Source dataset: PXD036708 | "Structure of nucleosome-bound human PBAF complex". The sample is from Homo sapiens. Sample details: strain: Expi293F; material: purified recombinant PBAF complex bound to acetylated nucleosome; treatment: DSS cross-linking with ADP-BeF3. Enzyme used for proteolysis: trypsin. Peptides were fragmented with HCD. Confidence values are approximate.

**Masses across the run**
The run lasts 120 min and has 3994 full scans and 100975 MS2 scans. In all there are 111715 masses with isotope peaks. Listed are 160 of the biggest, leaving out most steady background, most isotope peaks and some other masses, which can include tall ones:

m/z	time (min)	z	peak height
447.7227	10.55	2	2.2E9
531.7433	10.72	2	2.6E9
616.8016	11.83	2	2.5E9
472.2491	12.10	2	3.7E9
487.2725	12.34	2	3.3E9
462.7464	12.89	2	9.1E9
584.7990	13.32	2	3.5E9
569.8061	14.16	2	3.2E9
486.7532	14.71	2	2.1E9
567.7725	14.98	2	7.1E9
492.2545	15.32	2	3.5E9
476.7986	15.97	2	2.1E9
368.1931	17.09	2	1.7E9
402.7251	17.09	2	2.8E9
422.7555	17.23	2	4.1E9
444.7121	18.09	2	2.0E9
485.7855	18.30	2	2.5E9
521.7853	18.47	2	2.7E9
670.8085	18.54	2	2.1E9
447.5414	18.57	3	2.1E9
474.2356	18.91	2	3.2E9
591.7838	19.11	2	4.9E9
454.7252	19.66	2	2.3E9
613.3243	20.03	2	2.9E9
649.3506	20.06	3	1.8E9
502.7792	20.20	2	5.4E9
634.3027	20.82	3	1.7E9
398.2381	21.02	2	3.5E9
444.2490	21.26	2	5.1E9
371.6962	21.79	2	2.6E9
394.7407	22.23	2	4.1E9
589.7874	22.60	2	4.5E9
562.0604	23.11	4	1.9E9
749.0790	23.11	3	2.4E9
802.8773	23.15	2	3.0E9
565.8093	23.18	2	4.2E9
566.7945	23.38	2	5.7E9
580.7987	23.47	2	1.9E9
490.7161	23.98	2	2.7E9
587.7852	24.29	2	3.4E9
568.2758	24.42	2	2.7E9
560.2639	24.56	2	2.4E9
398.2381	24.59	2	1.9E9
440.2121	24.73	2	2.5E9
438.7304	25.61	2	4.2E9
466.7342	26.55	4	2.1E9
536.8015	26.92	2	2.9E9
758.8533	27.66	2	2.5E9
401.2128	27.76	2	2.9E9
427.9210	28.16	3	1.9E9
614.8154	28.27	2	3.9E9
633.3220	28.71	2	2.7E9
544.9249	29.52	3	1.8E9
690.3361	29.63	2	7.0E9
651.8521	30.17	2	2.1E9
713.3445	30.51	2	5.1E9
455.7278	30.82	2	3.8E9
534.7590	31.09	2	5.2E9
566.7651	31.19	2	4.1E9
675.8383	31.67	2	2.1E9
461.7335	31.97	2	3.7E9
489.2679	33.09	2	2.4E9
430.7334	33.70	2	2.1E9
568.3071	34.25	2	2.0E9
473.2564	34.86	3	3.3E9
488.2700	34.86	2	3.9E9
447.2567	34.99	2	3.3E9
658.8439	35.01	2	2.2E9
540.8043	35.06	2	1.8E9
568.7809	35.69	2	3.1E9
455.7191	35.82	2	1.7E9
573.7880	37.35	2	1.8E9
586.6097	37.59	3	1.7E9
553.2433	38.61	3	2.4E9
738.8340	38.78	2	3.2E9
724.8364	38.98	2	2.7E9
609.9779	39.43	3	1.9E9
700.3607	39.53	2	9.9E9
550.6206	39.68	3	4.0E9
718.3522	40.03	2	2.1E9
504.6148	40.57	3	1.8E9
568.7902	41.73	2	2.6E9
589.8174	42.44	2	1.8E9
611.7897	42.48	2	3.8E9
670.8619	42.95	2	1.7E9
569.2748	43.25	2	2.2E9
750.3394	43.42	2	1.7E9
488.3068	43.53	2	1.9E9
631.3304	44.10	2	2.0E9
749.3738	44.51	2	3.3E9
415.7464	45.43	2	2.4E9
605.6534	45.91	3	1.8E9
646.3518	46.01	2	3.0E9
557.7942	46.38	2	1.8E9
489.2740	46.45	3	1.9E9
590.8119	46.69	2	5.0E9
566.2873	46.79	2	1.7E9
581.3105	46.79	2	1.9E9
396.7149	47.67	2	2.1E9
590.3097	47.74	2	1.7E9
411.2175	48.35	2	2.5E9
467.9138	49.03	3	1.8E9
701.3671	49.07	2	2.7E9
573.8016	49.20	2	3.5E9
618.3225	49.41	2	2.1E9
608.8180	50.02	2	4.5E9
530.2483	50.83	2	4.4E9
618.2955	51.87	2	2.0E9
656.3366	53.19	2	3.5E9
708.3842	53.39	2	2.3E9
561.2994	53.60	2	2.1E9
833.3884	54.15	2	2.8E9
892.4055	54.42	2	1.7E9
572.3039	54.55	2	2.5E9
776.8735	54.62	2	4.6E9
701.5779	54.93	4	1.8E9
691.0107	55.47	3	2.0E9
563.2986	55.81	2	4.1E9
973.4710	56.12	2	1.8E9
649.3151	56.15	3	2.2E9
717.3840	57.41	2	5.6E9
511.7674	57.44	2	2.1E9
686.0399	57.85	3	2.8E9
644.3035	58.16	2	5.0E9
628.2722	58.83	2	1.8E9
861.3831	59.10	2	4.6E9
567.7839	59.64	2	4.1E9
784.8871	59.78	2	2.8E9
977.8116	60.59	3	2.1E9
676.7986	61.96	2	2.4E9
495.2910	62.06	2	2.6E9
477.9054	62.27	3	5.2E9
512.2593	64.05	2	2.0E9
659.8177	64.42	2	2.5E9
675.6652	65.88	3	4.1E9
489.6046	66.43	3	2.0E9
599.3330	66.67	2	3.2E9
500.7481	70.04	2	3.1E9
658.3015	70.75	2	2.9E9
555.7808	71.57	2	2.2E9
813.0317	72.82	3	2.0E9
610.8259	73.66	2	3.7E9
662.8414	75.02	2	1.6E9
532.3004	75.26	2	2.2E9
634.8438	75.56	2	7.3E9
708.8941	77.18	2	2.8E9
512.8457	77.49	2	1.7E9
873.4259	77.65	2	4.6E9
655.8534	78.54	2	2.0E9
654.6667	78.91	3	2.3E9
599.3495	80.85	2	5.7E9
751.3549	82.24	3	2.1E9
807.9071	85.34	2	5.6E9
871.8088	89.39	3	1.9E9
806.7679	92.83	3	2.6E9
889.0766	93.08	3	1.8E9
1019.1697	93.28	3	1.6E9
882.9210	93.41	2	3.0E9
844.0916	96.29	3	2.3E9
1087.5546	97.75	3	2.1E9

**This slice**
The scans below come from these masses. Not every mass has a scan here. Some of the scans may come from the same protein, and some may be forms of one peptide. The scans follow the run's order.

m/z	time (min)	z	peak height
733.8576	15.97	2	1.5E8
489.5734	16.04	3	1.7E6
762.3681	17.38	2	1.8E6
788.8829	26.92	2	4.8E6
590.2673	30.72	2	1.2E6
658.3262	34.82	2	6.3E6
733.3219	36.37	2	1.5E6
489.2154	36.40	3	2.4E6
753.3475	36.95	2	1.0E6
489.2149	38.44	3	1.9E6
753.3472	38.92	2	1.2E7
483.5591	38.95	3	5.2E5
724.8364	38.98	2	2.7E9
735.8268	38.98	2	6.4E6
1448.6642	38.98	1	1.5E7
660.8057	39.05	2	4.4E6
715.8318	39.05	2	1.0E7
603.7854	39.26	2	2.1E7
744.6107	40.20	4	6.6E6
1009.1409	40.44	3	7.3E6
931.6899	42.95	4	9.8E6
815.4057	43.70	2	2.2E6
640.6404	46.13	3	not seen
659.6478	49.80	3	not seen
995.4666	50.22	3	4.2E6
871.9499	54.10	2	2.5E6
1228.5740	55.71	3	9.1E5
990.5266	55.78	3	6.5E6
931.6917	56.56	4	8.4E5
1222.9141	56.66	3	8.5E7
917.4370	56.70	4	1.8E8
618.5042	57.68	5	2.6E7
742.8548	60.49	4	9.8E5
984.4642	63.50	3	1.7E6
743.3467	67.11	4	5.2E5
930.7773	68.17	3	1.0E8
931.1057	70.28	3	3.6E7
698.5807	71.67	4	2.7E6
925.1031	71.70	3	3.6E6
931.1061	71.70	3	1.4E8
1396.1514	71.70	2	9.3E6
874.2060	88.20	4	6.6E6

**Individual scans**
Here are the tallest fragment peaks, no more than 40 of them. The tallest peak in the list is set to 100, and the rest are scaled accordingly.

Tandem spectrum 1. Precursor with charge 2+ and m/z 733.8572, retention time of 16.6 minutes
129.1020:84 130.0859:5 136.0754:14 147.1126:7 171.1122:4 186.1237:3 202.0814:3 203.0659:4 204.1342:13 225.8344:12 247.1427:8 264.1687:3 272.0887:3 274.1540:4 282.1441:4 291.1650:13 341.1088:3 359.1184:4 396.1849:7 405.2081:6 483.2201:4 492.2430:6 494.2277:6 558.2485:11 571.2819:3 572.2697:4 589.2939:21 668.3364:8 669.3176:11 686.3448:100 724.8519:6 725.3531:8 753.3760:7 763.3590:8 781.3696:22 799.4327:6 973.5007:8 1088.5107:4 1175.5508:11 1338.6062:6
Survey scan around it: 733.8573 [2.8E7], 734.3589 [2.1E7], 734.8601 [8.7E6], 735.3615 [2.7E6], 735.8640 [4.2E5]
Putative peptide: KYSDSSLPPSNSGK
Confidence: 99%
Next best: -
Matched peaks: y1-H2O (129.10), y1-NH3 (130.09), immonium Y (136.08), y1 (147.11), y2-H2O (186.12), internal SN (202.08), internal SD (203.07), y2 (204.13), a2 (264.17), b2-H2O (274.15), internal PPS (282.14), y3 (291.17), internal PPSN (396.18), y4 (405.21), internal PPSNS (483.22), y5 (492.24), b4 (494.23), y6-H2O (571.28), y6-NH3 (572.27), y6 (589.29), y7-H2O (668.34), y7-NH3 (669.32), y7 (686.34), precursor-H2O 2+ (724.85), precursor-NH3 2+ (725.35), a7 (753.38), b7-H2O (763.36), b7 (781.37), y8 (799.43), y10 (973.50), y11 (1088.51), y12 (1175.55), y13 (1338.61)

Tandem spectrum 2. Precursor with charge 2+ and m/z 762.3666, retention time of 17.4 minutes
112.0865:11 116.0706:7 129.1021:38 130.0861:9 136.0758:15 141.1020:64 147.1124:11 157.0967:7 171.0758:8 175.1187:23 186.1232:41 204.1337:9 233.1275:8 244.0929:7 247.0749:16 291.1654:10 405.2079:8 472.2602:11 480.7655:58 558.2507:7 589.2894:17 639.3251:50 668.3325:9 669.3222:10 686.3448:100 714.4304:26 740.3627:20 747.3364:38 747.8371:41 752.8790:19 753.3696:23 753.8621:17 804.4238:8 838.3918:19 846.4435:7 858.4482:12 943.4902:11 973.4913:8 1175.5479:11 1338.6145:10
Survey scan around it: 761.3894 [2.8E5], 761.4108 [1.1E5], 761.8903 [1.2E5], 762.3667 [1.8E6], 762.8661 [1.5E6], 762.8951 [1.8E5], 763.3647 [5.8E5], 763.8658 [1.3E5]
Relative to scan 1, this peptide measures about 57.02 Da heavier. The peaks in common include that scan's y2, y3, y4, y6, y7, y10, y12 and y13. Moved by the same mass: scan 1's b7 to 838.39.
Putative peptide: K[Carbamidomethyl]YSDSSLPPSNSGK
Confidence: 60%
Next best: [Carbamidomethyl]-KYSDSSLPPSNSGK [30%]
Matched peaks, assuming the first: y1-H2O (129.10), y1-NH3 (130.09), immonium Y (136.08), y1 (147.11), y2-H2O (186.12), y2 (204.13), y3 (291.17), y4 (405.21), y6 (589.29), y7-H2O (668.33), y7-NH3 (669.32), y7 (686.34), precursor-H2O 2+ (753.37), precursor-NH3 2+ (753.86), b7 (838.39), y10 (973.49), y12 (1175.55), y13 (1338.61)

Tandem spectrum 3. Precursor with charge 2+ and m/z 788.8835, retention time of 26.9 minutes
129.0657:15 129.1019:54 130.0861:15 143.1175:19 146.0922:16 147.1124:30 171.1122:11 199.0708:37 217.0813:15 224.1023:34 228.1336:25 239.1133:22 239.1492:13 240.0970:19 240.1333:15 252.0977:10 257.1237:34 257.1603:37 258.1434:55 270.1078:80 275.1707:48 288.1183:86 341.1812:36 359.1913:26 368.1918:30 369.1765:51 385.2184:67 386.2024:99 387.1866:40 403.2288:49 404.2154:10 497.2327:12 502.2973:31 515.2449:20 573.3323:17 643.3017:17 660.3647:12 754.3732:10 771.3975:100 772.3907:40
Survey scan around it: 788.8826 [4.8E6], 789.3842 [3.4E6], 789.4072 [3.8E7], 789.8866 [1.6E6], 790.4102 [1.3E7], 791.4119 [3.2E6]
Putative peptide: KQNSEQIDMQDIK
Confidence: 40%
Next best: -
Matched peaks: y1-H2O (129.10), y1-NH3 (130.09), y1 (147.11), b2-H2O (239.15), b2-NH3 (240.13), b2 (257.16)

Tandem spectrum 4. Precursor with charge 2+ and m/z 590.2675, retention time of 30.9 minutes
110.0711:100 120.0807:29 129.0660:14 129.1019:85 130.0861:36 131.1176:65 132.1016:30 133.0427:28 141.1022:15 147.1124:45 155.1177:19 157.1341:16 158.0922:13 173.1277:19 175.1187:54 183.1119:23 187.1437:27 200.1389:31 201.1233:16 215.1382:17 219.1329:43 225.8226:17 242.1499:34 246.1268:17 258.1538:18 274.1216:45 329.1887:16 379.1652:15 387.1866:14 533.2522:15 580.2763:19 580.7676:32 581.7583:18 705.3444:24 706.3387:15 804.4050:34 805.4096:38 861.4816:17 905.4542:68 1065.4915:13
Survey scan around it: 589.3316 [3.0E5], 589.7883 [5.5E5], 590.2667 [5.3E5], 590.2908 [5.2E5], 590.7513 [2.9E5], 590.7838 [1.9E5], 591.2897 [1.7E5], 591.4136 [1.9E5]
Putative peptide: IQSETNQC[Carbamidomethyl]SL
Confidence: 70%
Next best: -
Matched peaks: y1 (132.10), immonium C(cam) (133.04), y2-H2O (201.12), y2 (219.13), b2 (242.15), y3 (379.17), precursor-NH3 2+ (581.76)

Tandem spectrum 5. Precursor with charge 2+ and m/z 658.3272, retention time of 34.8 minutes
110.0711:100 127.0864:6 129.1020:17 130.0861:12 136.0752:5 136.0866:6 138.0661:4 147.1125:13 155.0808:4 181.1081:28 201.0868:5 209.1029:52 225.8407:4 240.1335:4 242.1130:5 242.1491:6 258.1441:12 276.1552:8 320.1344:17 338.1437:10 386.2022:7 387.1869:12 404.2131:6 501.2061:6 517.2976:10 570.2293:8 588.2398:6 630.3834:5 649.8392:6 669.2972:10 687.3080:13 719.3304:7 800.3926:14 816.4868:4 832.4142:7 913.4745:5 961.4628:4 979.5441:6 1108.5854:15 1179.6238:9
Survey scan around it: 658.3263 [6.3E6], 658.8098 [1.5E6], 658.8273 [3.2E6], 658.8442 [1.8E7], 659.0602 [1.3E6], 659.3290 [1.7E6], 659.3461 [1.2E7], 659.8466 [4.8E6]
Putative peptide: GPSLELGENGASGK
Confidence: 90%
Next best: -
Matched peaks: a2 (127.09), y1-H2O (129.10), y1-NH3 (130.09), y1 (147.11), b2 (155.08), b3 (242.11), y8 (719.33), y9 (832.41), y10 (961.46)

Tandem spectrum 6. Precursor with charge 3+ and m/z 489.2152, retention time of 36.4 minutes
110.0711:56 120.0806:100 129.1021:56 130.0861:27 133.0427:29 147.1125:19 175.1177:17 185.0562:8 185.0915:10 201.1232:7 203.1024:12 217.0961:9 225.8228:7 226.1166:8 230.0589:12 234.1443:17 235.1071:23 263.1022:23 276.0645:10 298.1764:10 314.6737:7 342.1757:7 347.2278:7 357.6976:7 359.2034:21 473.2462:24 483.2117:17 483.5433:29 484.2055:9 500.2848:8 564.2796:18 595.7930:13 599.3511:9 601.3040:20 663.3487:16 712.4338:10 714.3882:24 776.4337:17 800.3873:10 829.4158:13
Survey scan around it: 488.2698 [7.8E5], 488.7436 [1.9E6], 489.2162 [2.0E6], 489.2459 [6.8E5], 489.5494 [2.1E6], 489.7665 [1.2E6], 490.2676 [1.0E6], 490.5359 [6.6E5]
Putative peptide: C[Carbamidomethyl]DFDKGDGSHLSK
Confidence: 99%
Next best: -
Matched peaks: immonium H (110.07), immonium F (120.08), y1-H2O (129.10), y1-NH3 (130.09), a1 (133.04), y1 (147.11), internal LS (201.12), y2 (234.14), internal DF-CO (235.11), internal DF (263.10), b2 (276.06), y6 2+ (314.67), y3 (347.23), precursor-H2O 3+ (483.21), precursor-NH3 3+ (483.54), y11 2+ (595.79), y8 (800.39)

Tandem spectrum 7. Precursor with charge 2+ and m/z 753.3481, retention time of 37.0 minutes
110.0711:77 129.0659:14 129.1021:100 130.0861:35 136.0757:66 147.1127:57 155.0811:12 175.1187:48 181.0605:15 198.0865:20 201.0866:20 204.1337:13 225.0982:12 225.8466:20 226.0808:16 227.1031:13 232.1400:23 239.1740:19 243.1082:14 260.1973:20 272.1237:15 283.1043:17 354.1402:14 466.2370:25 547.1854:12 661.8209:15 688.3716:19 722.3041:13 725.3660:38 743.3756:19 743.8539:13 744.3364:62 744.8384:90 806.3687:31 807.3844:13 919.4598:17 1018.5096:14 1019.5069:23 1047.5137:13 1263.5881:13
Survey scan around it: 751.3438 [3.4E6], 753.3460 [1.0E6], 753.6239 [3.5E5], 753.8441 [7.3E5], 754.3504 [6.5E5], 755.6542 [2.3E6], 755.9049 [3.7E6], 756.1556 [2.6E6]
Putative peptide: QNSEQIDM[Carbamidomethyl]QDIK
Confidence: 40%
Next best: QNSEQID[Carbamidomethyl]MQDIK [15%]; QNSEQIDMQD[Carbamidomethyl]IK [15%]
Matched peaks, assuming the first: y1-H2O (129.10), y1-NH3 (130.09), y1 (147.11), b2-H2O (225.10), b2-NH3 (226.08), b2 (243.11), y2 (260.20), internal DM[Carbamidomethyl]QD (547.19), precursor-H2O 2+ (744.34), precursor-NH3 2+ (744.84), y6 (806.37), y7 (919.46), y8 (1047.51), y10 (1263.59)

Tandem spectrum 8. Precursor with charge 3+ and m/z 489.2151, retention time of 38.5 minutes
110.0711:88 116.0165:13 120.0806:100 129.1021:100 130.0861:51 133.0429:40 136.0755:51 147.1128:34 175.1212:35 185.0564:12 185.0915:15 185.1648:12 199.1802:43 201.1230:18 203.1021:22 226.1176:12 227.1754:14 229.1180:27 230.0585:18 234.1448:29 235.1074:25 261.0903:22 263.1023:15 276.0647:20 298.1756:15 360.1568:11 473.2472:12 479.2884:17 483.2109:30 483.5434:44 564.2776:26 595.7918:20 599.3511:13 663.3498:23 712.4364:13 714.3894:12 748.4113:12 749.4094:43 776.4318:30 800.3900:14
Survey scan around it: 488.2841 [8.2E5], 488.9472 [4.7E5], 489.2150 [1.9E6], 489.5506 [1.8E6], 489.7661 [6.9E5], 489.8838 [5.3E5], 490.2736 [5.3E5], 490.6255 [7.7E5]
Same precursor as scan 6, but 2 min later. Shared peaks include scan 6's b2, y1, y2, y8 and y11 2+.
Putative peptide: C[Carbamidomethyl]DFDKGDGSHLSK
Confidence: 70%
Next best: -
Matched peaks: immonium H (110.07), immonium F (120.08), y1-H2O (129.10), y1-NH3 (130.09), a1 (133.04), y1 (147.11), internal LS (201.12), y2 (234.14), internal DF-CO (235.11), internal DF (263.10), b2 (276.06), precursor-H2O 3+ (483.21), precursor-NH3 3+ (483.54), y11 2+ (595.79), y8 (800.39)

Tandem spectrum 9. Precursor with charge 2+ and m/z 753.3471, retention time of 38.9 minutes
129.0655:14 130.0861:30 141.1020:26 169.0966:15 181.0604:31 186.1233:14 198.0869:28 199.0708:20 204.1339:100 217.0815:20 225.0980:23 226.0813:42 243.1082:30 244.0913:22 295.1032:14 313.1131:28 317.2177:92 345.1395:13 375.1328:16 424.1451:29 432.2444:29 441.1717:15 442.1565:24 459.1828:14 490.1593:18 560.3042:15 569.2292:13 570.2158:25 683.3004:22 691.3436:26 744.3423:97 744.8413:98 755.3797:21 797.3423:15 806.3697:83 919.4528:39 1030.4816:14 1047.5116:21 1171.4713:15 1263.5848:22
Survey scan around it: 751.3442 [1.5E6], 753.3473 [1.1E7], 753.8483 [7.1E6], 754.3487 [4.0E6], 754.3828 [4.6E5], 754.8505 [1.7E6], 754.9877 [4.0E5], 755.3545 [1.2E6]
Putative peptide: unassigned

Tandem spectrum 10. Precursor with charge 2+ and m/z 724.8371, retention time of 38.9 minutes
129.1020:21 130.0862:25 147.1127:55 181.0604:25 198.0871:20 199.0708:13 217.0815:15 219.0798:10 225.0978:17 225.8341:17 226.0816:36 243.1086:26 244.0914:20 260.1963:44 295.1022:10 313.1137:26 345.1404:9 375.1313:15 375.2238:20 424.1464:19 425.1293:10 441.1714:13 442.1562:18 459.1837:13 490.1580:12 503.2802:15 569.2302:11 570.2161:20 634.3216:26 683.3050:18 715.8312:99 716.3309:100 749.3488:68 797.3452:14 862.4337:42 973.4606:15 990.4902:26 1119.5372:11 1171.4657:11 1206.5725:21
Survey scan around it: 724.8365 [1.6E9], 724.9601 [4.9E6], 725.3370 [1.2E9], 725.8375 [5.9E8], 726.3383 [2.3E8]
Putative peptide: QNSEQIDMQDIK
Confidence: 99%
Next best: -
Matched peaks: y1-H2O (129.10), y1-NH3 (130.09), y1 (147.11), internal SE-H2O (199.07), internal SE (217.08), b2-H2O (225.10), b2-NH3 (226.08), b2 (243.11), internal QD (244.09), y2 (260.20), b3-NH3 (313.11), internal SEQ (345.14), internal DMQ (375.13), y3 (375.22), b4-H2O (441.17), b4-NH3 (442.16), b4 (459.18), internal DMQD (490.16), y4 (503.28), b5-H2O (569.23), b5-NH3 (570.22), y5 (634.32), b6-NH3 (683.31), precursor-H2O 2+ (715.83), precursor-NH3 2+ (716.33), y6 (749.35), b7-H2O (797.35), y7 (862.43), y8-NH3 (973.46), y8 (990.49), y9 (1119.54), b10-H2O (1171.47), y10 (1206.57)

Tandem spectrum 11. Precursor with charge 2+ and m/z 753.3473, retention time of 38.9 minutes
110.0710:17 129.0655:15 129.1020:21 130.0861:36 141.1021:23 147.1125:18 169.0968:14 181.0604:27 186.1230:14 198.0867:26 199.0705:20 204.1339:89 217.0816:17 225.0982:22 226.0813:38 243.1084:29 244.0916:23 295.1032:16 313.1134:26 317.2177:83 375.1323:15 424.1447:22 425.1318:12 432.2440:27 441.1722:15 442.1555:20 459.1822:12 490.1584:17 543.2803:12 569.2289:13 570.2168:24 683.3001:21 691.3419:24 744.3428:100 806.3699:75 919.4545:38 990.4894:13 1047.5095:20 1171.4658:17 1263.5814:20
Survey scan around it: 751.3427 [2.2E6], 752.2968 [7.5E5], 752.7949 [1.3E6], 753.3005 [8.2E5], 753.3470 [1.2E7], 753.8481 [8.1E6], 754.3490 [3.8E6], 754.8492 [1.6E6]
Relative to scan 10, the neutral mass is about 57.02 Da heavier. The peaks in common include that scan's b2 and b4. Moved by the same mass: that scan's y1 to 204.13, y2 to 317.22, y3 to 432.24, y5 to 691.34, y6 to 806.37.
Putative peptide: QNSEQIDMQDIK[Carbamidomethyl]
Confidence: 65%
Next best: -
Matched peaks: y1-H2O (186.12), internal SE-H2O (199.07), y1 (204.13), internal SE (217.08), b2-H2O (225.10), b2-NH3 (226.08), b2 (243.11), internal QD (244.09), b3-NH3 (313.11), y2 (317.22), internal DMQ (375.13), y3 (432.24), b4-H2O (441.17), b4-NH3 (442.16), b4 (459.18), internal DMQD (490.16), y4-NH3 (543.28), b5-H2O (569.23), b5-NH3 (570.22), b6-NH3 (683.30), y5 (691.34), precursor-H2O 2+ (744.34), y6 (806.37), y7 (919.45), y8 (1047.51), b10-H2O (1171.47), y10 (1263.58)

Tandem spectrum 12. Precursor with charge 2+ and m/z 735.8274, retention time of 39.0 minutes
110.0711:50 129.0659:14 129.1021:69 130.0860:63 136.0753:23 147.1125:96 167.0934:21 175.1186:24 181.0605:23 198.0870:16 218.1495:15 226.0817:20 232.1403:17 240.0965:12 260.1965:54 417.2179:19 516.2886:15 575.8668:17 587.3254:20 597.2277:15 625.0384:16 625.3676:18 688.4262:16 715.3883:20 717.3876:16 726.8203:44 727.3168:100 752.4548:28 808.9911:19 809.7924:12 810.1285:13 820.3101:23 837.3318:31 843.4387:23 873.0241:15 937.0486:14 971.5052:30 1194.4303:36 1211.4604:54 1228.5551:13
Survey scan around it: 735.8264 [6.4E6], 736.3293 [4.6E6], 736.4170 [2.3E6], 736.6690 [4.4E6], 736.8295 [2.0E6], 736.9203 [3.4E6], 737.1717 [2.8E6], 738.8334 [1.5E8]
Putative peptide: QNSEQIDMQDIK + a sodium ion in place of a proton (+21.982 Da) (site open)
Confidence: 40%
Next best: -
Matched peaks: y1-H2O (129.10), y1-NH3 (130.09), y1 (147.11), b2-NH3 (226.08), y2 (260.20), precursor-H2O 2+ (726.82), precursor-NH3 2+ (727.32), b7-NH3 (820.31), b7 (837.33), b10-NH3 (1194.43), b10 (1211.46), y10 (1228.56)

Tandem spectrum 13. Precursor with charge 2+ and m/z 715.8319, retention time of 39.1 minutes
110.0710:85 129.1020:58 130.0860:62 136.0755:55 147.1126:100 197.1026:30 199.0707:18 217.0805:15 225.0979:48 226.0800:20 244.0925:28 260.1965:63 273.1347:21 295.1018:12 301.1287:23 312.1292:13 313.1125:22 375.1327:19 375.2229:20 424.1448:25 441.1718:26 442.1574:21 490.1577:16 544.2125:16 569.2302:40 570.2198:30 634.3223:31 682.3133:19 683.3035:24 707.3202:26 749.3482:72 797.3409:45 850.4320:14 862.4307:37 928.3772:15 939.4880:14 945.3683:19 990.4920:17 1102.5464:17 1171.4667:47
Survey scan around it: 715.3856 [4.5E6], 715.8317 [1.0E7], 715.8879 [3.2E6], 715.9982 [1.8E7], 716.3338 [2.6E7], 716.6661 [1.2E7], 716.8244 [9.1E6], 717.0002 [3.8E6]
Putative peptide: QNSE[Dehydrated]QIDMQDIK
Confidence: 45%
Next best: QNS[Dehydrated]EQIDMQDIK [40%]
Matched peaks, assuming the first: y1-H2O (129.10), y1-NH3 (130.09), y1 (147.11), internal SE[Dehydrated] (199.07), b2-H2O (225.10), b2-NH3 (226.08), internal QD (244.09), y2 (260.20), b3-H2O (312.13), b3-NH3 (313.11), internal DMQ (375.13), y3 (375.22), b4-NH3 (424.14), b4 (441.17), internal DMQD (490.16), b5 (569.23), y5 (634.32), b6 (682.31), precursor-NH3 2+ (707.32), y6 (749.35), b7 (797.34), y7 (862.43), b8 (928.38), y8 (990.49), b10 (1171.47)

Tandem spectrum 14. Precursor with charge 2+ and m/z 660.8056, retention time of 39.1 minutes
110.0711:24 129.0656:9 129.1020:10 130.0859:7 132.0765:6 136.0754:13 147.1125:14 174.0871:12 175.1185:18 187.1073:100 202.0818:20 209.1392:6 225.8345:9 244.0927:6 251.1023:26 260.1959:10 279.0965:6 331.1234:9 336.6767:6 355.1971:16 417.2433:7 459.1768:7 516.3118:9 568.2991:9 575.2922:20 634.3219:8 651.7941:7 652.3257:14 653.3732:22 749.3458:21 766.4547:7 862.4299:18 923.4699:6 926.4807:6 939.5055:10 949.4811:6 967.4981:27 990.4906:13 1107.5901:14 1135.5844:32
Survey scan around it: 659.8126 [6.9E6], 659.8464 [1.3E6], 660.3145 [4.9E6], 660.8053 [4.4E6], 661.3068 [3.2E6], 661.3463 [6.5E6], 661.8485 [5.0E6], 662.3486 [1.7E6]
Compared with scan 10, the neutral mass is about 128.06 Da lighter. The peaks in common include scan 10's y1, y2, y5, y6, y7 and y8. Moved by the same mass: that scan's b4 to 331.12 (b3 here).
Putative peptide: NSEQIDMQDIK
Confidence: 99%
Next best: -
Matched peaks: y1-H2O (129.10), y1-NH3 (130.09), y1 (147.11), a2 (174.09), b2 (202.08), y2 (260.20), b3 (331.12), b4 (459.18), y5 (634.32), precursor-H2O 2+ (651.79), y6 (749.35), y7 (862.43), y8 (990.49)

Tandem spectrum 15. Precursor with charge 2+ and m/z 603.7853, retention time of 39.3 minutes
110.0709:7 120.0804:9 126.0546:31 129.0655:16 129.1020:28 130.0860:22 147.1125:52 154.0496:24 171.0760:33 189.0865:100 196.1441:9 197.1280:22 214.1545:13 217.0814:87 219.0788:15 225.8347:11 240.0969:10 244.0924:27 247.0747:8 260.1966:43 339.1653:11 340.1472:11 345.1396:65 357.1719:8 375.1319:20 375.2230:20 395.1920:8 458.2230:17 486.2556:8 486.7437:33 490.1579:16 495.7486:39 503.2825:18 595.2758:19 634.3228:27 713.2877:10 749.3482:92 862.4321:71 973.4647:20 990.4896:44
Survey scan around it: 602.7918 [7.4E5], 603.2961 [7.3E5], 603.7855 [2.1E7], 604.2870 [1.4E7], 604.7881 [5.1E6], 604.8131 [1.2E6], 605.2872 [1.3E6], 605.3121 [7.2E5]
Against scan 14, the neutral mass is about 114.04 Da lighter. The peaks in common include that scan's y1, y2, y5, y6, y7 and y8. Moved by the same mass: that scan's b3 to 217.08 (b2 here), b4 to 345.14 (b3 here).
Putative peptide: SEQIDMQDIK
Confidence: 99%
Next best: -
Matched peaks: y1-H2O (129.10), y1-NH3 (130.09), y1 (147.11), a2 (189.09), b2 (217.08), internal DM-CO (219.08), internal QD (244.09), internal DM (247.07), y2 (260.20), b3 (345.14), internal DMQ (375.13), y3 (375.22), b4 (458.22), y4-NH3 (486.26), y8-H2O 2+ (486.74), internal DMQD (490.16), y8 2+ (495.75), y4 (503.28), precursor-NH3 2+ (595.28), y5 (634.32), y6 (749.35), y7 (862.43), y8-NH3 (973.46), y8 (990.49)

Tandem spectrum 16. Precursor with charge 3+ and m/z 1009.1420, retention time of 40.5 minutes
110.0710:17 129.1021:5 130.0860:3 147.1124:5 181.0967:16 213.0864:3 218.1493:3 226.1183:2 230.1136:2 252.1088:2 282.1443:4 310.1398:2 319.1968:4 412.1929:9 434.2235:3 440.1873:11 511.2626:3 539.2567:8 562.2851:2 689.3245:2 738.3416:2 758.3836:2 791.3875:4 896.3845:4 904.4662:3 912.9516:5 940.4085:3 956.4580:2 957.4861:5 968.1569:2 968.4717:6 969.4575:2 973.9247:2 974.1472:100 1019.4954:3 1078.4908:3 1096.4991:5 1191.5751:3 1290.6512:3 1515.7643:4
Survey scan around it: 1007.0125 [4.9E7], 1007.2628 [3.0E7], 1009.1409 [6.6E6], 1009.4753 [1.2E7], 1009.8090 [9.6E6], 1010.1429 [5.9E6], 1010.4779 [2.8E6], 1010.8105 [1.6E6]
Putative peptide: unidentified

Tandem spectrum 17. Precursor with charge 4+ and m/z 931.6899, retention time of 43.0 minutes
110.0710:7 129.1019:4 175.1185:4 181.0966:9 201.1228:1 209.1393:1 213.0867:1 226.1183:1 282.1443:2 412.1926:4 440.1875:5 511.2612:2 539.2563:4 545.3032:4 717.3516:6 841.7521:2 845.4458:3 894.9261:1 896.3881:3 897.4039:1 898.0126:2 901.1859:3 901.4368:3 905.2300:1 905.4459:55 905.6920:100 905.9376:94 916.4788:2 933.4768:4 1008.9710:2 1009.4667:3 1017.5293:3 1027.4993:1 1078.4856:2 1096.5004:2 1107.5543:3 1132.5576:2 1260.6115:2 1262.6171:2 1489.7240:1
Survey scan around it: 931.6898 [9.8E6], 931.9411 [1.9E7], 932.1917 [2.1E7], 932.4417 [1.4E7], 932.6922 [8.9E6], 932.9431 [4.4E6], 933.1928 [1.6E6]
Putative peptide: unidentified

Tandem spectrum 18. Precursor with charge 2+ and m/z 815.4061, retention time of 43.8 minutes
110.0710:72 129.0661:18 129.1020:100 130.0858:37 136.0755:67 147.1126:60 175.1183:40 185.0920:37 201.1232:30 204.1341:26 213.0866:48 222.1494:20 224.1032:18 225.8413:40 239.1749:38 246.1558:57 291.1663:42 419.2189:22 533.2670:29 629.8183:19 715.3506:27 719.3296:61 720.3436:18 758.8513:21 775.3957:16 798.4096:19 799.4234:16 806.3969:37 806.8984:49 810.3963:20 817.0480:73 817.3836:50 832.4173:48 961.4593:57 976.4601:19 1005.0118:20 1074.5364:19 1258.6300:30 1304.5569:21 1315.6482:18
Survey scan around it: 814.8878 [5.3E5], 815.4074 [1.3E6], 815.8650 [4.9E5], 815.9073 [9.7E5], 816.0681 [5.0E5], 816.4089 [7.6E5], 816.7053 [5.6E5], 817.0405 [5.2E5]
Relative to scan 5, this peptide measures about 314.16 Da heavier. Recurring here: scan 5's y1, y8, y9 and y10.
Putative peptide: ISNGPSLELGENGASGK
Confidence: 99%
Next best: -
Matched peaks: internal GA (129.07), y1-H2O (129.10), y1-NH3 (130.09), y1 (147.11), internal PS (185.09), b2 (201.12), y2 (204.13), y3 (291.17), y5 (419.22), y6 (533.27), y13 2+ (629.82), y15 2+ (715.35), y8 (719.33), b8 (798.41), precursor-H2O 2+ (806.40), precursor-NH3 2+ (806.90), y9 (832.42), y10 (961.46), y11 (1074.54), y13 (1258.63), y14 (1315.65)

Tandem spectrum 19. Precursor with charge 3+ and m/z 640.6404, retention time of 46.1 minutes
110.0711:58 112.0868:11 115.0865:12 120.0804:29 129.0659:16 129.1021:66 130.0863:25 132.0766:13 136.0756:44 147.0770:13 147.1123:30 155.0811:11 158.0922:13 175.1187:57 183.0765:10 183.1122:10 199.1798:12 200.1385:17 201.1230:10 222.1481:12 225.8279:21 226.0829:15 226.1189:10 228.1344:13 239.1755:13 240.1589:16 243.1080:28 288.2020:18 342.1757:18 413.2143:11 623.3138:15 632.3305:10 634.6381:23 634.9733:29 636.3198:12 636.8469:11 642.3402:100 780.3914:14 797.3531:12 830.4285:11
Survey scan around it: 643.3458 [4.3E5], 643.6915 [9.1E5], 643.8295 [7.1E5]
Putative peptide: QNSEQIDMQDIKSDLR
Confidence: 60%
Next best: -
Matched peaks: immonium R-NH3 (112.09), y1-NH3 (158.09), y1 (175.12), b2-NH3 (226.08), b2 (243.11), y2 (288.20), precursor-H2O 3+ (634.64), precursor-NH3 3+ (634.97), b7-H2O (797.35)

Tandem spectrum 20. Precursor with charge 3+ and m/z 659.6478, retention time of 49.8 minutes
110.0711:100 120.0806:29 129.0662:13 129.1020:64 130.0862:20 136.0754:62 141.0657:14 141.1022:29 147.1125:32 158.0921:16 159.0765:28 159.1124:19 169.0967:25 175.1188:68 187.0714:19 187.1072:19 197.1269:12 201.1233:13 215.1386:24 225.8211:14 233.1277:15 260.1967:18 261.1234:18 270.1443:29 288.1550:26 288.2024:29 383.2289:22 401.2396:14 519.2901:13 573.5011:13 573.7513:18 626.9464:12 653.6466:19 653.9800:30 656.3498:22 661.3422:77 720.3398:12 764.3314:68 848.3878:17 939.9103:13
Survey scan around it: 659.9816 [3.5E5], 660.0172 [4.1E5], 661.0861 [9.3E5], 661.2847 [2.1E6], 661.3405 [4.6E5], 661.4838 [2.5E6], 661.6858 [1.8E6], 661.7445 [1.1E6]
Putative peptide: unassigned

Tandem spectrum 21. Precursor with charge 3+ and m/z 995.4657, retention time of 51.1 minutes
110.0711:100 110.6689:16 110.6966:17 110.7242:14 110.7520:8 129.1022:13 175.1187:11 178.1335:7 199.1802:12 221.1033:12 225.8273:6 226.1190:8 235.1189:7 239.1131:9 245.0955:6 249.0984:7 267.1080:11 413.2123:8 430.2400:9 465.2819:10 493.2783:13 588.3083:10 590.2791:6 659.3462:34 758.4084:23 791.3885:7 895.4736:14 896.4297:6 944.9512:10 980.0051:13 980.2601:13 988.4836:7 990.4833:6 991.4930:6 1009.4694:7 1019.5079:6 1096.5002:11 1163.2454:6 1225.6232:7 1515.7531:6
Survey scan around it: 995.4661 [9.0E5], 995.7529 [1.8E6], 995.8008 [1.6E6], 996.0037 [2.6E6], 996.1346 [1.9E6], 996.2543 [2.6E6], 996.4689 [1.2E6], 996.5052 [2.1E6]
Putative peptide: TSNHVGNGEISPM[Oxidation]EPQGTLDITQQDTAK
Confidence: 60%
Next best: -
Matched peaks: immonium H (110.07), y1-H2O (129.10), y7 (791.39), y16 2+ (896.43), y17 2+ (944.95), y18 2+ (988.48), b10 (1009.47), y9 (1019.51), b11 (1096.50), y14 (1515.75)
Probably co-isolated: LIEHPSSSHQM[Oxidation]LSEIRPQAIEQVQTQTHVASAPASR/4 at m/z 995.75, with y1 (175.12), y4 (430.24), b4 (493.28), y6 (588.31), y7 (659.35), y9 (895.47), y12 (1225.62)

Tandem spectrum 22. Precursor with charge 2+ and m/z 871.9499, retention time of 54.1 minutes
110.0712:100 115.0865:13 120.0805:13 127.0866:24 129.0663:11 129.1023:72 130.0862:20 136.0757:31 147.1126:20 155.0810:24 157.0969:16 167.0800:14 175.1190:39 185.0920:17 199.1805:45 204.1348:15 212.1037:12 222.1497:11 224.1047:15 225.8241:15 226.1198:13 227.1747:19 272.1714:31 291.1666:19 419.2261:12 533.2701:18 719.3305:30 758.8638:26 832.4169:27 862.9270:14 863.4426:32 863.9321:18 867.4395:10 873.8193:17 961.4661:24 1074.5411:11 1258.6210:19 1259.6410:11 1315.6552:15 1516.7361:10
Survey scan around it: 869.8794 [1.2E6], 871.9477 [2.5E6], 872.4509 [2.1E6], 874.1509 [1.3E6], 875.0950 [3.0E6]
Relative to scan 18, this peptide measures about 113.09 Da heavier. The peaks in common include scan 18's y5, y6, y8, y9, y10, y11, y13 and y14.
Putative peptide: LISNGPSLELGENGASGK
Confidence: 99%
Next best: -
Matched peaks: internal GP-CO (127.09), internal GA (129.07), y1-H2O (129.10), y1-NH3 (130.09), y1 (147.11), internal GP (155.08), internal PS-CO (157.10), internal PS-H2O (167.08), internal PS (185.09), a2 (199.18), y2 (204.13), b2 (227.17), y3 (291.17), y5 (419.23), y6 (533.27), y8 (719.33), y16 2+ (758.86), y9 (832.42), precursor-NH3 2+ (863.44), y10 (961.47), y11 (1074.54), y13 (1258.62), y14 (1315.66), y16 (1516.74)

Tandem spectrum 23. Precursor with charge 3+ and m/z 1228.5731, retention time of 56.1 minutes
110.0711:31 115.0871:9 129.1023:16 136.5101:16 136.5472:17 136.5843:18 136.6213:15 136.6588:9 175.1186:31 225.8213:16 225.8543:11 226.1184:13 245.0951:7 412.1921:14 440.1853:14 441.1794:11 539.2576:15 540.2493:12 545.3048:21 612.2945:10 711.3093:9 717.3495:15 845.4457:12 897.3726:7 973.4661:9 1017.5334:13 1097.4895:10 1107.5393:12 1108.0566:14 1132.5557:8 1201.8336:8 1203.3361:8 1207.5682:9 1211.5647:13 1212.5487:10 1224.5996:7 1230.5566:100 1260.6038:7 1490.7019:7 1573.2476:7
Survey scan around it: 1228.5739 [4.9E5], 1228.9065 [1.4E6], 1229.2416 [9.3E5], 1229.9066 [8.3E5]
Putative peptide: TSNHVGN[Deamidated]GEISPM[Oxidation]EPQGTLDITQQDTAKGDQLER
Confidence: 85%
Next best: -
Matched peaks: immonium H (110.07), y1 (175.12), a4 (412.19), b4 (440.19), b5 (539.26), b11-H2O 2+ (540.25), y4 (545.30), internal PQGTLD (612.29), b7 (711.31), y6 (717.35), y7 (845.45), b9 (897.37), y9 (1017.53), b11 (1097.49), y20 2+ (1107.54), y10 (1132.56), b23 2+ (1212.55), y11 (1260.60), y29 2+ (1573.25)

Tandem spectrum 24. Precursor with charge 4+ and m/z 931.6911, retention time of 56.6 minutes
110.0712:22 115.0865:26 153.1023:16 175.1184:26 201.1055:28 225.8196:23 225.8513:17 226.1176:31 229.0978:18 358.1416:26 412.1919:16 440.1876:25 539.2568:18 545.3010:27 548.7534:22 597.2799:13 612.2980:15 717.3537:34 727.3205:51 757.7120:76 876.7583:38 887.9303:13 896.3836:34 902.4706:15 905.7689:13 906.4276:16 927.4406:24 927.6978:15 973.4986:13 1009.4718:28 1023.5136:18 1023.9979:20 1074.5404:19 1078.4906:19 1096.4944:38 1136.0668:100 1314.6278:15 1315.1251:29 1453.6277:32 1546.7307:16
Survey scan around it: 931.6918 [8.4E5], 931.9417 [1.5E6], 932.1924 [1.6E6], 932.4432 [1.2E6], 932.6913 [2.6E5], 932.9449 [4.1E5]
Putative peptide: TSNHVGNGEISPMEPQGTLDITQQDTAK[Carbamidomethyl]GDQLER
Confidence: 40%
Next best: -
Matched peaks: immonium H (110.07), y1 (175.12), internal PM-CO (201.11), internal PQ (226.12), internal PM (229.10), internal PME (358.14), a4 (412.19), b4 (440.19), b5 (539.26), y4 (545.30), b11 2+ (548.75), b12 2+ (597.28), internal PQGTLD (612.30), y6 (717.35), b14 2+ (727.32), y20 3+ (757.71), y23 3+ (876.76), y15 2+ (887.93), b9 (896.38), y7 (902.47), y24 3+ (905.77), y33 4+ (906.43), precursor-NH3 4+ (927.44), precursor-NH3 4+ 13C (927.70), y8 (973.50), b10 (1009.47), y18 2+ (1023.51), y9 (1074.54), b11-H2O (1078.49), b11 (1096.49), y20 2+ (1136.07), y23 2+ (1314.63), y23 2+ 13C (1315.13), b14 (1453.63), y13 (1546.73)

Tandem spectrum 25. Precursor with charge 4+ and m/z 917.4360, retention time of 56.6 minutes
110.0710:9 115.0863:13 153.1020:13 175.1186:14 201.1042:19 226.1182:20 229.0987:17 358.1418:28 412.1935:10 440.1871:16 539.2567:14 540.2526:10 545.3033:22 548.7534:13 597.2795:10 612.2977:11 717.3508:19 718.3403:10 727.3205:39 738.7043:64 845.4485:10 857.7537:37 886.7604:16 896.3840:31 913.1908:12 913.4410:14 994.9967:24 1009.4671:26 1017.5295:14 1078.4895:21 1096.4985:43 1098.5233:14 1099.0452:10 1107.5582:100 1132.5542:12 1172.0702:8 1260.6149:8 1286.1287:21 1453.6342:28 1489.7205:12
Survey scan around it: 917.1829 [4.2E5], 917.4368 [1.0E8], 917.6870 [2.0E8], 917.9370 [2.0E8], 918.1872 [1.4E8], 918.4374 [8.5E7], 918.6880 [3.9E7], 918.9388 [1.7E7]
Against scan 23, the neutral mass is about 16.98 Da lighter. Shared peaks include that scan's y1, y4, y6, y7, y9, y10, y11 and y20 2+.
Putative peptide: TSNHVGNGEISPMEPQGTLDITQQDTAKGDQLER
Confidence: 99%
Next best: -
Matched peaks: immonium H (110.07), y1 (175.12), internal PM-CO (201.10), internal PQ (226.12), internal PM (229.10), internal PME (358.14), a4 (412.19), b4 (440.19), b5 (539.26), y4 (545.30), b11 2+ (548.75), b12 2+ (597.28), internal PQGTLD (612.30), y6 (717.35), b14 2+ (727.32), y20 3+ (738.70), y7 (845.45), y23 3+ (857.75), y24 3+ (886.76), b9 (896.38), y18 2+ (995.00), b10 (1009.47), y9 (1017.53), b11-H2O (1078.49), b11 (1096.50), y20-NH3 2+ (1099.05), y20 2+ (1107.56), y10 (1132.55), y21 2+ (1172.07), y11 (1260.61), y23 2+ (1286.13), b14 (1453.63), y13 (1489.72)

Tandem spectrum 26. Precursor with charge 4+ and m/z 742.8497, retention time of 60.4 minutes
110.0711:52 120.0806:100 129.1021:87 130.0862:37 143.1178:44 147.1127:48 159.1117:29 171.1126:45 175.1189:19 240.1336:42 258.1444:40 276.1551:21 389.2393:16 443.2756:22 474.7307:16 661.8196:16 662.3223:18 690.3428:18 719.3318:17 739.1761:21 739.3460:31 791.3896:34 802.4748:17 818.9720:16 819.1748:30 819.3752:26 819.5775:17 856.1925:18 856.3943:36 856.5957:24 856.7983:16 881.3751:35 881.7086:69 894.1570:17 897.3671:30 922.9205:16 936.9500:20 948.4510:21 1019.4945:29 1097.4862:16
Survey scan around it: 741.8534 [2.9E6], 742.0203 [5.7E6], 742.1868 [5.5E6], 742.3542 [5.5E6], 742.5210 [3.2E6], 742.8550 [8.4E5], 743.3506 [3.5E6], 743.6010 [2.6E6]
Putative peptide: TSNHVGNGEISPMEPQGTLDITQQDTAK
Confidence: 60%
Next best: -
Matched peaks: immonium H (110.07), y1-H2O (129.10), y1-NH3 (130.09), y1 (147.11), y6 (690.34), y7 (791.39), y17 2+ (936.95), y9 (1019.49)

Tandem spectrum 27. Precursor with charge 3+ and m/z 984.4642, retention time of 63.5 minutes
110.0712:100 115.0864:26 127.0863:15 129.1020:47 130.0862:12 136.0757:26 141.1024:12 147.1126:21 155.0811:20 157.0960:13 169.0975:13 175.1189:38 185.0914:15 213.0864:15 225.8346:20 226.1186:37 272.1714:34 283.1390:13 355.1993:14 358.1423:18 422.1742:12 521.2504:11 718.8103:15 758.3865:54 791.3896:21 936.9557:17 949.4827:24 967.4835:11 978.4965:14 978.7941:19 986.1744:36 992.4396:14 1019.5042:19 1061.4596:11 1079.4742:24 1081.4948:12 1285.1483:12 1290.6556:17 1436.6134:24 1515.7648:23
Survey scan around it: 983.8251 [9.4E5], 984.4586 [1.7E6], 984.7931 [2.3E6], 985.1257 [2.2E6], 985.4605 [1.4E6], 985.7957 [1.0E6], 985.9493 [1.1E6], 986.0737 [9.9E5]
Putative peptide: TSNHVGN[Ammonia-loss]GEISPMEPQGTLDITQQDTAK
Confidence: 35%
Next best: -
Matched peaks: immonium H (110.07), y1-H2O (129.10), y1-NH3 (130.09), y1 (147.11), internal VG (157.10), internal SP (185.09), internal PQ (226.12), internal PQG (283.14), internal PME (358.14), b4-H2O (422.17), b5-H2O (521.25), b14 2+ (718.81), y14 2+ (758.39), y7 (791.39), y17 2+ (936.96), precursor-NH3 3+ (978.79), b10 (992.44), y9 (1019.50), b11-H2O (1061.46), b11 (1079.47), y12 (1290.66), b14 (1436.61), y14 (1515.76)

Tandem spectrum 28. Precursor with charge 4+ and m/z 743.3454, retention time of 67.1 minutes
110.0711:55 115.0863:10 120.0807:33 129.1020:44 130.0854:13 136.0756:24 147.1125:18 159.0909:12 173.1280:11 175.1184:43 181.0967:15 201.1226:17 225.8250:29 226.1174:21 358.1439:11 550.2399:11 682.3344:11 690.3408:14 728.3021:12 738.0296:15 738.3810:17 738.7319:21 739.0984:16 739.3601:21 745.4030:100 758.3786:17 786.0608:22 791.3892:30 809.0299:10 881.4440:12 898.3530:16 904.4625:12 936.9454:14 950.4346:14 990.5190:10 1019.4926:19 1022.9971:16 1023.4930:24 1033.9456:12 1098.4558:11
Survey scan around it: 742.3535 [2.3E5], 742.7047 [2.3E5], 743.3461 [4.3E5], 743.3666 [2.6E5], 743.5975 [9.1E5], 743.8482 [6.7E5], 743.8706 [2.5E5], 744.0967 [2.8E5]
Putative peptide: TSNHVGN[Deamidated]GEISPMEPQGTLDITQQDTAK isolated at M+1
Confidence: 70%
Next best: TSN[Deamidated]HVGNGEISPMEPQGTLDITQQDTAK isolated at M+1 [15%]
Matched peaks, assuming the first: immonium H (110.07), y1-H2O (129.10), y1-NH3 (130.09), y1 (147.11), y2-NH3 (201.12), y6 (690.34), y14 2+ (758.38), y7 (791.39), y8 (904.46), y17 2+ (936.95), y9 (1019.49)

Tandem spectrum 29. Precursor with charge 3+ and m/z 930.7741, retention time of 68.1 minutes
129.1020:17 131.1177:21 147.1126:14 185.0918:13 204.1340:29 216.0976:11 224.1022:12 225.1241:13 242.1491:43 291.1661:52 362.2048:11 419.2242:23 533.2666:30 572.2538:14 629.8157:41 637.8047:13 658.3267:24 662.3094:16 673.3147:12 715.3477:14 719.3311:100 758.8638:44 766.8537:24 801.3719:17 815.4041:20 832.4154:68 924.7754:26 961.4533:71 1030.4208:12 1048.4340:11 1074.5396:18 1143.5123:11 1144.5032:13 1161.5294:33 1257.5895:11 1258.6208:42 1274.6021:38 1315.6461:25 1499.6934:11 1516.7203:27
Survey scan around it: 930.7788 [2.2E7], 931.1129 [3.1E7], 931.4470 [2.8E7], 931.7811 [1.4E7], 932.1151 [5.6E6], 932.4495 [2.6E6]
Against scan 22, this peptide measures about 1047.42 Da heavier. The peaks in common include that scan's y8, y9, y10, y11, y13, y14, y16 and y16 2+. Moved by the same mass: that scan's b2 to 1274.60 (b11 here).
Putative peptide: IQSETNQC[Carbamidomethyl]SLISNGPSLELGENGASGK
Confidence: 99%
Next best: -
Matched peaks: y1-H2O (129.10), y1 (147.11), internal PS (185.09), y2 (204.13), internal QS (216.10), b2-NH3 (225.12), b2 (242.15), y3 (291.17), y4 (362.20), y5 (419.22), y6 (533.27), y13 2+ (629.82), y14 2+ (658.33), y7 (662.31), b6 (673.31), y15 2+ (715.35), y8 (719.33), y16 2+ (758.86), b7 (801.37), y17 2+ (815.40), y9 (832.42), precursor-H2O 3+ (924.78), y10 (961.45), b9-H2O (1030.42), b9 (1048.43), y11 (1074.54), b10-H2O (1143.51), y13 (1258.62), b11 (1274.60), y14 (1315.65), y16-NH3 (1499.69), y16 (1516.72)

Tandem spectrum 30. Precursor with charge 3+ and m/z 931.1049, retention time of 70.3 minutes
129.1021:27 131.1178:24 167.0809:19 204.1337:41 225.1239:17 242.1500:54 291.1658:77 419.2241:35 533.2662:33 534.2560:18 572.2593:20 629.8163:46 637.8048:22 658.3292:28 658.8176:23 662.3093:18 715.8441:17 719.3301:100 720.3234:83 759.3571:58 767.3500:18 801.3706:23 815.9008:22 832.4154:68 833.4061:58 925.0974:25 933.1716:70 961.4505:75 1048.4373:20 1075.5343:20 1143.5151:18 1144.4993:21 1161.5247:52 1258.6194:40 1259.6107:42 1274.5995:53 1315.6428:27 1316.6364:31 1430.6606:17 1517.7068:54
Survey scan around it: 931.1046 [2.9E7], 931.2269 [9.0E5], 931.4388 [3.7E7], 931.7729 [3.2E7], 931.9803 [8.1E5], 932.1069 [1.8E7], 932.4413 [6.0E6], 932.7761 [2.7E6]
Against scan 29, the neutral mass is about 0.99 Da heavier. Shared peaks include scan 29's y7, y8, y9, y10, y13, y13 2+, y14 and y14 2+. Shifted by that mass, divided by the ion's charge: scan 29's y15 2+ to 715.84, y16 to 1517.71, y16 2+ to 759.36, y17 2+ to 815.90.
Putative peptide: IQSETNQC[Carbamidomethyl]SLISN[Deamidated]GPSLELGENGASGK
Confidence: 95%
Next best: -
Matched peaks: y1-H2O (129.10), y2 (204.13), b2-NH3 (225.12), b2 (242.15), y3 (291.17), y5 (419.22), y6 (533.27), y13 2+ (629.82), y14 2+ (658.33), y7 (662.31), y15 2+ (715.84), y8 (719.33), y16 2+ (759.36), b7 (801.37), y17 2+ (815.90), y9 (832.42), precursor-H2O 3+ (925.10), y10 (961.45), b9 (1048.44), b10-H2O (1143.52), b10-NH3 (1144.50), b10 (1161.52), y13 (1258.62), b11 (1274.60), y14 (1315.64), y14 13C (1316.64), y15 (1430.66), y16 (1517.71)

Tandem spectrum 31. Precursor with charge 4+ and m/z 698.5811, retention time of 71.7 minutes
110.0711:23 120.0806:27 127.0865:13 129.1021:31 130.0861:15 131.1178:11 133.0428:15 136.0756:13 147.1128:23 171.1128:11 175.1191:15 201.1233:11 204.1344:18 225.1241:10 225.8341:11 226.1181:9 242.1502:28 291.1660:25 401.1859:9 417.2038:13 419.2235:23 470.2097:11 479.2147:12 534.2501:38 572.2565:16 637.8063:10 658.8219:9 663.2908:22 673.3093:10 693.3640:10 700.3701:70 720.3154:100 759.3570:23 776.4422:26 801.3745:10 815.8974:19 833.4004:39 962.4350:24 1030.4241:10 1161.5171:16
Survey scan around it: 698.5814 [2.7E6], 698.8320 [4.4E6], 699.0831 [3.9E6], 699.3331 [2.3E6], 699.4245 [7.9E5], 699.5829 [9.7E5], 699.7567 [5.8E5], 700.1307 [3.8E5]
Same neutral mass as scan 30, in a different charge state. A modification may sit on another residue here, which would move the fragments between the two sites. Shared peaks include that scan's b2, b7, b10, y2, y3, y5, y16 2+ and y17 2+.
Putative peptide: IQSETNQC[Carbamidomethyl]SLISNGPSLELGEN[Deamidated]GASGK
Confidence: 99%
Next best: -
Matched peaks: y1-H2O (129.10), y1-NH3 (130.09), immonium C(cam) (133.04), y1 (147.11), internal LG (171.11), internal SL (201.12), y2 (204.13), b2-NH3 (225.12), b2 (242.15), y3 (291.17), y9 2+ (417.20), y5 (419.22), y6 (534.25), y14 2+ (658.82), y7 (663.29), b6 (673.31), y8 (720.32), y16 2+ (759.36), b7 (801.37), y17 2+ (815.90), y9 (833.40), y10 (962.44), b9-H2O (1030.42), b10 (1161.52)

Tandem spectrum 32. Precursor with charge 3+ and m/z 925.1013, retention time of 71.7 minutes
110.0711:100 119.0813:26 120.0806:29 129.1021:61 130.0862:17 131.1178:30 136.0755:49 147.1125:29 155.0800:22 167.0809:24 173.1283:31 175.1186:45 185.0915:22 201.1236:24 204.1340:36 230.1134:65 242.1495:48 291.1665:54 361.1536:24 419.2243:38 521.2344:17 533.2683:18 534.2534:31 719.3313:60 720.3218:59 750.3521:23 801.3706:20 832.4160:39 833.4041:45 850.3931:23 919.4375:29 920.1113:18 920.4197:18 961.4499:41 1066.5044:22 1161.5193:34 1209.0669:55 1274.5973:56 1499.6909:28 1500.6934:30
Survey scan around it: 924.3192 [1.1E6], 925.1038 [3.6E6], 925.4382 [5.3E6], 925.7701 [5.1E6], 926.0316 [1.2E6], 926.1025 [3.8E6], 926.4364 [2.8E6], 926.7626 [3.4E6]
Putative peptide: IQSETNQC[Carbamidomethyl]SLISN[Ammonia-loss]GPSLELGENGASGK
Confidence: 35%
Next best: -
Matched peaks: y1-H2O (129.10), y1-NH3 (130.09), y1 (147.11), y2 (204.13), b2 (242.15), y3 (291.17), internal C[Carbamidomethyl]SL (361.15), y5 (419.22), y6 (533.27), y8 (719.33), y16 2+ (750.35), b7 (801.37), y9 (832.42), y10 (961.45), b10 (1161.52), b11 (1274.60), y16 (1499.69), y16 13C (1500.69)

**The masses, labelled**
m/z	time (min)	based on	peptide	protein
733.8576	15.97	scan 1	KYSDSSLPPSNSGK	ARID2
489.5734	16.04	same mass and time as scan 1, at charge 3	KYSDSSLPPSNSGK	ARID2
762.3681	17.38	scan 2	K[Carbamidomethyl]YSDSSLPPSNSGK (site uncertain)	ARID2
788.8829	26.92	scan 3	KQNSEQIDMQDIK (only a guess)	ARID2, if the peptide is right
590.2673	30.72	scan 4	IQSETNQC[Carbamidomethyl]SL (uncertain)	ARID2, if the peptide is right
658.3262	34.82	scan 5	GPSLELGENGASGK	ARID2
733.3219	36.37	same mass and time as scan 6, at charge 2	C[Carbamidomethyl]DFDKGDGSHLSK	ARID2
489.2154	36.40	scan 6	C[Carbamidomethyl]DFDKGDGSHLSK	ARID2
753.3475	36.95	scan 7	QNSEQIDM[Carbamidomethyl]QDIK (only a guess)	ARID2, if the peptide is right
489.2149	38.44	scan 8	C[Carbamidomethyl]DFDKGDGSHLSK (uncertain)	ARID2, if the peptide is right
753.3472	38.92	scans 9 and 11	QNSEQIDMQDIK[Carbamidomethyl] (uncertain)	ARID2, if the peptide is right
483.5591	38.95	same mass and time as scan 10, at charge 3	QNSEQIDMQDIK	ARID2
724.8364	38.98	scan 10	QNSEQIDMQDIK	ARID2
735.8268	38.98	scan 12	QNSEQIDMQDIK plus a sodium ion in place of a proton (+21.982 Da), site not determined (only a guess)	ARID2, if the peptide is right
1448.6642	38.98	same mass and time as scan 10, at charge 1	QNSEQIDMQDIK	ARID2
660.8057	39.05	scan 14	NSEQIDMQDIK	ARID2
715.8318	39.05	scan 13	QNSE[Dehydrated]QIDMQDIK (site uncertain)	ARID2
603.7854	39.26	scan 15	SEQIDMQDIK	ARID2
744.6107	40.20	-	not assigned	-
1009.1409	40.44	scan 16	not assigned	-
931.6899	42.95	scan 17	not assigned	-
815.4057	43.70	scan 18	ISNGPSLELGENGASGK	ARID2
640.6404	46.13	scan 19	QNSEQIDMQDIKSDLR (uncertain)	ARID2, if the peptide is right
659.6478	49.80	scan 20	not assigned	-
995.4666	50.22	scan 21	TSNHVGNGEISPM[Oxidation]EPQGTLDITQQDTAK (uncertain)	ARID2, if the peptide is right
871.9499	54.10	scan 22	LISNGPSLELGENGASGK	ARID2
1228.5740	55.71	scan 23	TSNHVGN[Deamidated]GEISPM[Oxidation]EPQGTLDITQQDTAKGDQLER	ARID2
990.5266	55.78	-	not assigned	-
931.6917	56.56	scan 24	TSNHVGNGEISPMEPQGTLDITQQDTAK[Carbamidomethyl]GDQLER (only a guess)	ARID2, if the peptide is right
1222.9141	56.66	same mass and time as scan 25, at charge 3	TSNHVGNGEISPMEPQGTLDITQQDTAKGDQLER	ARID2
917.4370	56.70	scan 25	TSNHVGNGEISPMEPQGTLDITQQDTAKGDQLER	ARID2
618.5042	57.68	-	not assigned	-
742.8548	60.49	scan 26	TSNHVGNGEISPMEPQGTLDITQQDTAK (uncertain)	ARID2, if the peptide is right
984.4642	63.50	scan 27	TSNHVGN[Ammonia-loss]GEISPMEPQGTLDITQQDTAK (only a guess)	ARID2, if the peptide is right
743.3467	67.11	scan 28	TSNHVGN[Deamidated]GEISPMEPQGTLDITQQDTAK isolated at M+1 (uncertain)	ARID2
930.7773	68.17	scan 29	IQSETNQC[Carbamidomethyl]SLISNGPSLELGENGASGK	ARID2
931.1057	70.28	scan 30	IQSETNQC[Carbamidomethyl]SLISN[Deamidated]GPSLELGENGASGK	ARID2
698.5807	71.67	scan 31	IQSETNQC[Carbamidomethyl]SLISNGPSLELGEN[Deamidated]GASGK	ARID2
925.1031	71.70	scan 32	IQSETNQC[Carbamidomethyl]SLISN[Ammonia-loss]GPSLELGENGASGK (only a guess)	ARID2, if the peptide is right
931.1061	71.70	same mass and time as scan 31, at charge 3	IQSETNQC[Carbamidomethyl]SLISNGPSLELGEN[Deamidated]GASGK	ARID2
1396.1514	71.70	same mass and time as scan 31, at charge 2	IQSETNQC[Carbamidomethyl]SLISNGPSLELGEN[Deamidated]GASGK	ARID2
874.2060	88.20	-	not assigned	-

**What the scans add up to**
- Scans 1, 2, 5, 6, 10, 13, 14, 15, 18, 22, 23, 25, 28, 29, 30 and 31: 11 peptides of AT-rich interactive domain-containing protein 2 (ARID2, Q68CP9). These scans cover residues 1298-1350, 1362-1374 and 1381-1414 of its 1835 residues. Scans 3, 4, 7, 8, 11, 12, 19, 21, 24, 26, 27 and 32 may belong here too.